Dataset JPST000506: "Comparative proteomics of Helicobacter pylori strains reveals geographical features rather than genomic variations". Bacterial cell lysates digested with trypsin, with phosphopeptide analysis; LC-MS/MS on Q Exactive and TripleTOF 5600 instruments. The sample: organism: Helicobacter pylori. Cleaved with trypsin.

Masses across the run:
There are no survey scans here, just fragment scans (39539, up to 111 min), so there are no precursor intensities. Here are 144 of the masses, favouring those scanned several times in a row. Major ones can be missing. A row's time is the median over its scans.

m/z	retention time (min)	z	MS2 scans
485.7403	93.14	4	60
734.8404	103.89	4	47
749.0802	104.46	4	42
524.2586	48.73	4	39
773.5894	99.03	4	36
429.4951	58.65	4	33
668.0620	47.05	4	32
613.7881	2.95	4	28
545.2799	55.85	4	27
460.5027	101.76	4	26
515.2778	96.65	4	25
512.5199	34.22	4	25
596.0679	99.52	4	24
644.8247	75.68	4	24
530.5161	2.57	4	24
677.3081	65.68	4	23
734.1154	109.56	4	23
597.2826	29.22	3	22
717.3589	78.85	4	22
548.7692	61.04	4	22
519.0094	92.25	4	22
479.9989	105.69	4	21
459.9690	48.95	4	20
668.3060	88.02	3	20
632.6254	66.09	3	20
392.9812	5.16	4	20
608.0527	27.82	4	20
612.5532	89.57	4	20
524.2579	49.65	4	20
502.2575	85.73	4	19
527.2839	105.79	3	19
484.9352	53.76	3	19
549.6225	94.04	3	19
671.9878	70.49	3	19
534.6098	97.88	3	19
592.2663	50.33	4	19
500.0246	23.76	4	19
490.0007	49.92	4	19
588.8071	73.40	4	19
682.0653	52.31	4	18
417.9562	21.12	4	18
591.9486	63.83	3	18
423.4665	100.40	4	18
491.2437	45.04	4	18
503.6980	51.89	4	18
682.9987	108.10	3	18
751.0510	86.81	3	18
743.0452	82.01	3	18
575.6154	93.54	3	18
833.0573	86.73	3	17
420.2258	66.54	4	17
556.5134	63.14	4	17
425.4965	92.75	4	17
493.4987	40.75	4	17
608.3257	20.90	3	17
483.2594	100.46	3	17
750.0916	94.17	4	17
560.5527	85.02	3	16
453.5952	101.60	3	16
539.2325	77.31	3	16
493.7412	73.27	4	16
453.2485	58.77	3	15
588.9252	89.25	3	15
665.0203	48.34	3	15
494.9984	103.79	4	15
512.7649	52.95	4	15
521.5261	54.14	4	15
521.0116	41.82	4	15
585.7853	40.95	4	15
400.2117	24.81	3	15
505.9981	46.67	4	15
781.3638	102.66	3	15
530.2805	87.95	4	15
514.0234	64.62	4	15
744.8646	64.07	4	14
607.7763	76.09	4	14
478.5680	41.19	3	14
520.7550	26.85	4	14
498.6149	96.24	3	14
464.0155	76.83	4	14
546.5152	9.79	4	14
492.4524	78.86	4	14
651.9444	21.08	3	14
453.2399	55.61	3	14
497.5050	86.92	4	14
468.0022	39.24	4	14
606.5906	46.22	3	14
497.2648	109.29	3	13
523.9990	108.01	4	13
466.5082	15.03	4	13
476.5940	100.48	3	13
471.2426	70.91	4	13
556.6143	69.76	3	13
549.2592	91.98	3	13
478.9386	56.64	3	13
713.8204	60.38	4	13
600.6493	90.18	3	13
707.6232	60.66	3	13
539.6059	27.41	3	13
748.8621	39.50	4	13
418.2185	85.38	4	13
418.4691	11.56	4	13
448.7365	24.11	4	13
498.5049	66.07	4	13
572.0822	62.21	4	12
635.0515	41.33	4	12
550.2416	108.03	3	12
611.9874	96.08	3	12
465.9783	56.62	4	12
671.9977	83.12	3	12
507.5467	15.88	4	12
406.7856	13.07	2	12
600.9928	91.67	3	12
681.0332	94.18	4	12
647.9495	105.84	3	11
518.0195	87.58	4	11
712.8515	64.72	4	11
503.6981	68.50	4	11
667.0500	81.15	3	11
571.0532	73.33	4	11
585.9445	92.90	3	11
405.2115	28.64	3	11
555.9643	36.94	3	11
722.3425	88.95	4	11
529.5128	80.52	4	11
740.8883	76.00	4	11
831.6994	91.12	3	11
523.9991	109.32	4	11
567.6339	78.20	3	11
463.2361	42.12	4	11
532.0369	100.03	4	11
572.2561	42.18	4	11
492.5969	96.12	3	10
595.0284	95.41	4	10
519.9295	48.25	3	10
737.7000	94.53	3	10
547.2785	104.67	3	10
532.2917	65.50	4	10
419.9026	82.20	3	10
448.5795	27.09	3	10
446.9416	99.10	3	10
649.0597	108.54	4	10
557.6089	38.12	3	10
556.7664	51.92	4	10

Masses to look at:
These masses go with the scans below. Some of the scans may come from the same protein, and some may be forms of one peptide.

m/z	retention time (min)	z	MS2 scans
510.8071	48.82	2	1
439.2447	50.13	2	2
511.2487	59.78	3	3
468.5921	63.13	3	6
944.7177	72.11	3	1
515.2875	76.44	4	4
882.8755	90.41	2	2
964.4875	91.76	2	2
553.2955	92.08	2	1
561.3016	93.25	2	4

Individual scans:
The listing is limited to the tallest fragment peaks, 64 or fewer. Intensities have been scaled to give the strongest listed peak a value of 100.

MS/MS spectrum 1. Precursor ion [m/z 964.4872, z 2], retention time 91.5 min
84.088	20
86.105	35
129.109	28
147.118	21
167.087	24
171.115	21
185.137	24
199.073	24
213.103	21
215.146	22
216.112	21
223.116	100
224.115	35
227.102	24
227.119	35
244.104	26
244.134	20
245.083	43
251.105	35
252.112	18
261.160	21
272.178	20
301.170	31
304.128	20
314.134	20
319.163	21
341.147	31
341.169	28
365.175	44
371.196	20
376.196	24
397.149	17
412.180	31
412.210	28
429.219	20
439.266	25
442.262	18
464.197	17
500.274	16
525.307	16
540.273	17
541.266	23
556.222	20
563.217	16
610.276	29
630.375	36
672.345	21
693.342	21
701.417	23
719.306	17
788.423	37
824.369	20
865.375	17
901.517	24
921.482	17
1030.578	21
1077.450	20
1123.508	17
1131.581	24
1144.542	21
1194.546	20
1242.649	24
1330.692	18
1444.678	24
Explained peaks: 147.118 y_1, 630.375 y_6, 701.417 y_7, 788.423 y_8, 901.517 y_9, 1030.578 y_10, 1131.581 y_11, 1330.692 y_13, 171.115 b_2, 442.262 y_4-H2O, 1242.649 y_12-NH3, 1123.508 b_11-NH3
Match: LGSPENAQTELSAGIELAK (confidence 0.99)

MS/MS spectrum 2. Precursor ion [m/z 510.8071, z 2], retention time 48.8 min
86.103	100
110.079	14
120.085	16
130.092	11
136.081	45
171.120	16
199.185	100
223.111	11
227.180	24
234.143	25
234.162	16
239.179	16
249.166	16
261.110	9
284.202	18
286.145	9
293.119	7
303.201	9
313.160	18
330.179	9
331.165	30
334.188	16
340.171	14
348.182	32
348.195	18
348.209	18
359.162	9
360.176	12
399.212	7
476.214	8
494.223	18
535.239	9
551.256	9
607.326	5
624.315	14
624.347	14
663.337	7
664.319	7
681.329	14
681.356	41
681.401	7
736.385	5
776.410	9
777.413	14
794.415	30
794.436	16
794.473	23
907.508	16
Explained peaks: 234.143 y_2, 348.182 y_3, 624.347 y_5, 681.356 y_6, 794.436 y_7, 907.508 y_8, 227.180 b_2, 330.179 y_3-H2O, 331.165 y_3-NH3, 494.223 y_4-NH3, 607.326 y_5-NH3, 663.337 y_6-H2O, 664.319 y_6-NH3, 776.410 y_7-H2O, 777.413 y_7-NH3, 199.185 a_2
Match: LIIGLYNSK (confidence 0.65); else IIIGLYNSK (confidence 0.35)
The I/L forms fit the peaks equally well.

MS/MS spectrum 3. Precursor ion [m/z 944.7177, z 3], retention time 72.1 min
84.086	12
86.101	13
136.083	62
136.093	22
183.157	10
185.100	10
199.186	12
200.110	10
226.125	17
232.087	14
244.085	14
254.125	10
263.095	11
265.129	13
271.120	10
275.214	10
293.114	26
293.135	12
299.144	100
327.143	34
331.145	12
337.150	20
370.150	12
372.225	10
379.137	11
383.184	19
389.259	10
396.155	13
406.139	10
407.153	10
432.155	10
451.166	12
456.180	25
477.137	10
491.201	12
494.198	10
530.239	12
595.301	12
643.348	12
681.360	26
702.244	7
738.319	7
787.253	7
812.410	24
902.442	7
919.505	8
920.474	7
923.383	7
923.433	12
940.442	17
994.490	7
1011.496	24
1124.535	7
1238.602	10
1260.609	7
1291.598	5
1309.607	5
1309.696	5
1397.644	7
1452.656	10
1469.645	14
Explained peaks: 275.214 y_2, 389.259 y_3, 681.360 y_5, 812.410 y_6, 940.442 y_7, 1011.496 y_8, 1124.535 y_9, 1238.602 y_10, 1309.696 y_11, 1469.645 y_12, 327.143 b_2, 456.180 b_3, 372.225 y_3-NH3, 923.433 y_7-NH3, 994.490 y_8-NH3, 1291.598 y_11-H2O, 1452.656 y_12-NH3, 299.144 a_2, 331.145 internal-AQM, 407.153 internal-YEN
Match: YYEMGC(cam)SGGDATAC(cam)ANLAQMYENKK (confidence 0.99)

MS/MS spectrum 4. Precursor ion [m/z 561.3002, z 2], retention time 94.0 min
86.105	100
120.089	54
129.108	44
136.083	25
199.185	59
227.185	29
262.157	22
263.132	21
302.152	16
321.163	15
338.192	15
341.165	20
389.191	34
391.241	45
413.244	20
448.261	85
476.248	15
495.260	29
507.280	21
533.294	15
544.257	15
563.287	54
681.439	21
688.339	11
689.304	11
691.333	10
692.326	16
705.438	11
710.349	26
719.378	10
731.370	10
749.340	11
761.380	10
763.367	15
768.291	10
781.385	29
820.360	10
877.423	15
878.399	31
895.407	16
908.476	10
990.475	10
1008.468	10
Explained peaks: 391.241 y_3, 448.261 y_4, 563.287 y_5, 710.349 y_6, 781.385 y_7, 895.407 y_8, 731.370 b_7, 878.399 y_8-NH3, 199.185 a_2, 302.152 internal-GPF
Match: LLNAFN(deam)GPFK (confidence 0.99)

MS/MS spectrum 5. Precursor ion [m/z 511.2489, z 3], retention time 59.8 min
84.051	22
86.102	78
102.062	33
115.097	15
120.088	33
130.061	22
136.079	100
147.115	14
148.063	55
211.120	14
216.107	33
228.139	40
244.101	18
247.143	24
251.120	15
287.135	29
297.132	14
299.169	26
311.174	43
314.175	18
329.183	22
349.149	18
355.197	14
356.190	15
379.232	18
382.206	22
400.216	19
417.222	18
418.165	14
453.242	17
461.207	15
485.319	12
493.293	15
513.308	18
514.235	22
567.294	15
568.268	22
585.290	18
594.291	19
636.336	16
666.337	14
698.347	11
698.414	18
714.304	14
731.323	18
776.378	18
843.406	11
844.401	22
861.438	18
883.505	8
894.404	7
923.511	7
Explained peaks: 148.063 y_1, 228.139 b_2, 329.183 b_3, 400.216 b_4, 513.308 b_5, 698.414 b_7, 861.438 b_8, 311.174 b_3-H2O, 382.206 b_4-H2O, 843.406 b_8-H2O, 844.401 b_8-NH3, 287.135 internal-NTA, 299.169 internal-AIN, 349.149 internal-NAY, 136.079 immonium Y
Match: INTAINAYYSSSVE (confidence 0.90)

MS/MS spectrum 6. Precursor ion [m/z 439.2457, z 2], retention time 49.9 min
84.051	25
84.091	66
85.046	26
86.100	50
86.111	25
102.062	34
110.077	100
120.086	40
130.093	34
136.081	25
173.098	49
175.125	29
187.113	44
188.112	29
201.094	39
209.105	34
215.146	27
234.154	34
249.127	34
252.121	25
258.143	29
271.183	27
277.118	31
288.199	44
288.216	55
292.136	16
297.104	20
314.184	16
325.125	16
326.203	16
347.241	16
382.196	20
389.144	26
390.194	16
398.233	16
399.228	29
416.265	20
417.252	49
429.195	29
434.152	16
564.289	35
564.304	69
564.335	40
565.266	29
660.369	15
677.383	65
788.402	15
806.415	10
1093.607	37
Explained peaks: 175.125 y_1, 288.199 y_2, 417.252 y_3, 564.304 y_4, 677.383 y_5, 806.415 y_6, 201.094 b_2, 271.183 y_2-NH3, 399.228 y_3-H2O, 660.369 y_5-NH3, 788.402 y_6-H2O, 173.098 a_2, 390.194 internal-ELF
Match: AELFELR (confidence 0.99)

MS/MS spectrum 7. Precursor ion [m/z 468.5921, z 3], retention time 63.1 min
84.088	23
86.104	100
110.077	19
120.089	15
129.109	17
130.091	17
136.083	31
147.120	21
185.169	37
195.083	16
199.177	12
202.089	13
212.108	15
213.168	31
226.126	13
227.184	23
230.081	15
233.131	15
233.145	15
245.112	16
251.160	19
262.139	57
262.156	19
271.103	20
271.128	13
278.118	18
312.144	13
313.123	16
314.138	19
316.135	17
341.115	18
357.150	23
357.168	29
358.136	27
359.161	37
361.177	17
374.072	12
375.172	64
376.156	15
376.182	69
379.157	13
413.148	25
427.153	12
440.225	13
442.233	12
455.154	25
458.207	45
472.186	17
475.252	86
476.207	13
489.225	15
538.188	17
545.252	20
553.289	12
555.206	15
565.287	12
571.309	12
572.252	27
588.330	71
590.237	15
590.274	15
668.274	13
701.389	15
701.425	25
Explained peaks: 262.139 y_2, 376.182 y_3, 475.252 y_4, 588.330 y_5, 701.425 y_6, 212.108 b_2, 375.172 b_3, 489.225 b_4, 590.274 b_5, 130.091 y_1-NH3, 245.112 y_2-NH3, 359.161 y_3-NH3, 458.207 y_4-NH3, 571.309 y_5-NH3, 195.083 b_2-NH3, 357.150 b_3-H2O, 358.136 b_3-NH3, 472.186 b_4-NH3, 572.252 b_5-H2O, 230.081 internal-ND, 278.118 internal-YN, 442.233 internal-LVND
Match: NPYNTLILVNDK (confidence 0.99)

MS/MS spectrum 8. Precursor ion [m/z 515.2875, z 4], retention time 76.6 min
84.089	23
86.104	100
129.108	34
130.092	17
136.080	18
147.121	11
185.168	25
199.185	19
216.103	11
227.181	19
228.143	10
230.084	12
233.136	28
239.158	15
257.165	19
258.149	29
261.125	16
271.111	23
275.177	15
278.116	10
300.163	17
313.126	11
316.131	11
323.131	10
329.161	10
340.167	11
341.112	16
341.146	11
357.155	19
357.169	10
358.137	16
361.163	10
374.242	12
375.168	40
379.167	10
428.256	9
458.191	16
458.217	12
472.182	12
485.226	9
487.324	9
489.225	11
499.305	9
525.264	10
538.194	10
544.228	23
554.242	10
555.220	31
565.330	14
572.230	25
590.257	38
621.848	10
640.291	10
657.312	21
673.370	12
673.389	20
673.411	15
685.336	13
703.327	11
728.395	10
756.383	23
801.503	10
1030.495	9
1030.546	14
Relative to scan 7, this peptide measures about 654.37 Da heavier. The peaks in common include scan 7's b_3 and b_4. Shifted by that mass: scan 7's y_3 to 1030.546 (y_9 here).
Explained peaks: 275.177 y_2, 374.242 y_3, 487.324 y_4, 673.389 y_6, 801.503 y_7, 1030.546 y_9, 565.330 y_10 2+, 621.848 y_11 2+, 375.168 b_3, 489.225 b_4, 590.257 b_5, 703.327 b_6, 257.165 y_2-H2O, 258.149 y_2-NH3, 300.163 y_5-NH3 2+, 357.155 b_3-H2O, 358.137 b_3-NH3, 472.182 b_4-NH3, 572.230 b_5-H2O, 685.336 b_6-H2O, 379.167 internal-YNT, 428.256 internal-KGEI
Match: NPYNTLILVNDKGEIVQK (confidence 0.99)

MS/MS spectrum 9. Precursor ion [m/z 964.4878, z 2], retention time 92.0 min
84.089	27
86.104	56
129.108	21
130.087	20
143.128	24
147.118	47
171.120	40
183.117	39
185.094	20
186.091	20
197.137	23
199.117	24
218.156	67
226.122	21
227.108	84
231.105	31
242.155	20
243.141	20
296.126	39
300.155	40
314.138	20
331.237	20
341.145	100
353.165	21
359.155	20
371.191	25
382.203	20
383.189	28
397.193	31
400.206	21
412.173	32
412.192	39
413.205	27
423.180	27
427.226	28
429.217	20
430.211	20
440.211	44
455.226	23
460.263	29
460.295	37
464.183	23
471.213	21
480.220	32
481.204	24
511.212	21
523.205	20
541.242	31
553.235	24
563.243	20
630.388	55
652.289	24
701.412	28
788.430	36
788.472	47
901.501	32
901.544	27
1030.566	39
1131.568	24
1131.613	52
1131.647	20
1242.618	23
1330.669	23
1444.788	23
The same precursor as scan 1. Shared peaks include scan 1's b_2, y_1, y_6, y_7, y_10 and y_13.
Explained peaks: 147.118 y_1, 218.156 y_2, 331.237 y_3, 460.263 y_4, 630.388 y_6, 701.412 y_7, 788.472 y_8, 901.544 y_9, 1030.566 y_10, 1131.613 y_11, 1330.669 y_13, 1444.788 y_14, 171.120 b_2, 130.087 y_1-NH3, 1242.618 y_12-NH3, 652.289 b_7-NH3, 242.155 internal-AGI, 296.126 internal-SPE-H2O, 300.155 internal-GIE, 314.138 internal-SPE, 341.145 internal-PEN, 359.155 internal-QTE, 371.191 internal-AGIE, 412.192 internal-PENA
Match: LGSPENAQTELSAGIELAK (confidence 0.99)

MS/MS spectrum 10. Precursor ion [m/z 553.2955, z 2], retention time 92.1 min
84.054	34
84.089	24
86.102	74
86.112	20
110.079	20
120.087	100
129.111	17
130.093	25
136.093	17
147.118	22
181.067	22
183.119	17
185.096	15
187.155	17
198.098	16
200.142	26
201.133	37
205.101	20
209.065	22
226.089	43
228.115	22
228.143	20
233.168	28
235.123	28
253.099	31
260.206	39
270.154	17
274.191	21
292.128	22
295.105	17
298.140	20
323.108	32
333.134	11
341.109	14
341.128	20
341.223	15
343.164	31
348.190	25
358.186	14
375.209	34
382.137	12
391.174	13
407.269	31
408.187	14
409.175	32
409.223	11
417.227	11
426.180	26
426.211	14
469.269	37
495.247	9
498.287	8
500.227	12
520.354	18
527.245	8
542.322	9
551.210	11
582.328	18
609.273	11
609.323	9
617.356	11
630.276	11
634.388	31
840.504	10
Explained peaks: 147.118 y_1, 260.206 y_2, 407.269 y_3, 520.354 y_4, 634.388 y_5, 617.356 y_5-NH3, 226.089 b_2-H2O, 341.109 b_3-H2O
Match: ENDINLFLK (confidence 0.90)

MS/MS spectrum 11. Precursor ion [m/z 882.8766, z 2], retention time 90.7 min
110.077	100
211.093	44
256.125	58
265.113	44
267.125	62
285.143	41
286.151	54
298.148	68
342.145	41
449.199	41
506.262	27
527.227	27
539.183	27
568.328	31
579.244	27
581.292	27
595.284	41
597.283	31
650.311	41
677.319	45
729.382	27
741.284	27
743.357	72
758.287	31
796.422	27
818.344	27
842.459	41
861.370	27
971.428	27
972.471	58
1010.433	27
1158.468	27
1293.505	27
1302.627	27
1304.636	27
Explained peaks: no assignments
Match: no reliable match

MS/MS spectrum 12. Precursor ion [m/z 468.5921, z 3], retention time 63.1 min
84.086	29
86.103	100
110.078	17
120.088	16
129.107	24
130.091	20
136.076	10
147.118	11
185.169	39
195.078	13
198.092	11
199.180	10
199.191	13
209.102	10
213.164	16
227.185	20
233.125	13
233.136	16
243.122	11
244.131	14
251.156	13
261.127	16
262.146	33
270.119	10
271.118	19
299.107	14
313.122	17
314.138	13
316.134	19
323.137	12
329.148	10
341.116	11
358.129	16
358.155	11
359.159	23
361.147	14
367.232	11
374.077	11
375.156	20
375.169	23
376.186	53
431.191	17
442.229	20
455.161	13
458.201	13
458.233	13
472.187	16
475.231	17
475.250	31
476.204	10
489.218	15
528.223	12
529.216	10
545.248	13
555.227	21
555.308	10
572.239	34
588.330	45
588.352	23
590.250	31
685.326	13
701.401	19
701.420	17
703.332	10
Same precursor as scan 7 and at about the same time. Recurring here: scan 7's b_3, b_4, y_2, y_3, y_4, y_5 and y_6.
Explained peaks: 147.118 y_1, 262.146 y_2, 376.186 y_3, 475.250 y_4, 588.330 y_5, 701.420 y_6, 375.169 b_3, 489.218 b_4, 590.250 b_5, 703.332 b_6, 130.091 y_1-NH3, 244.131 y_2-H2O, 359.159 y_3-NH3, 458.233 y_4-NH3, 195.078 b_2-NH3, 358.129 b_3-NH3, 472.187 b_4-NH3, 572.239 b_5-H2O, 685.326 b_6-H2O, 329.148 internal-VND, 442.229 internal-LVND, 136.076 immonium Y
Match: NPYNTLILVNDK (confidence 0.99)

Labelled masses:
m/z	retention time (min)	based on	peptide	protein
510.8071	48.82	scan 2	LIIGLYNSK (I or L uncertain)	DNA polymerase III subunit delta (A0AAE5U7C6)
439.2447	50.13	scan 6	AELFELR	rpmC
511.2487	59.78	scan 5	INTAINAYYSSSVE	rpmC
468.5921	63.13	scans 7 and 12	NPYNTLILVNDK	amiE
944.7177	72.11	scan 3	YYEMGC(cam)SGGDATAC(cam)ANLAQMYENKK	Beta-lactamase (A0AAE7P6S6)
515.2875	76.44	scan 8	NPYNTLILVNDKGEIVQK	amiE
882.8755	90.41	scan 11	unlabelled	-
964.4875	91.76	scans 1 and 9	LGSPENAQTELSAGIELAK	Beta-lactamase (A0AAE7P6S6)
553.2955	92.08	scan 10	ENDINLFLK	DNA polymerase III subunit delta (A0AAE5U7C6)
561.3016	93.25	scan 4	LLNAFN(deam)GPFK	2-dehydro-3-deoxy-phosphogluconate aldolase (A0A2A6YNB6)

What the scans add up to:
- Scans 1, 3 and 9: 2 peptides of Beta-lactamase (HG562_03760, A0AAE7P6S6). These scans cover residues 61-79 and 125-149 of its 352 residues.
- Scans 2 and 10: 2 peptides of DNA polymerase III subunit delta (BB406_04675, A0AAE5U7C6). These scans cover residues 91-99 and 109-117 of its 340 residues.
- Scans 5 and 6: 2 peptides of Large ribosomal subunit protein uL29 (rpmC, A0A0B2ES87). These scans cover residues 23-29 and 53-66 of its 66 residues.
- Scans 7, 8 and 12: 2 peptides of Aliphatic amidase (amiE, Q9ZME1). These scans cover residues 113-130 of its 339 residues.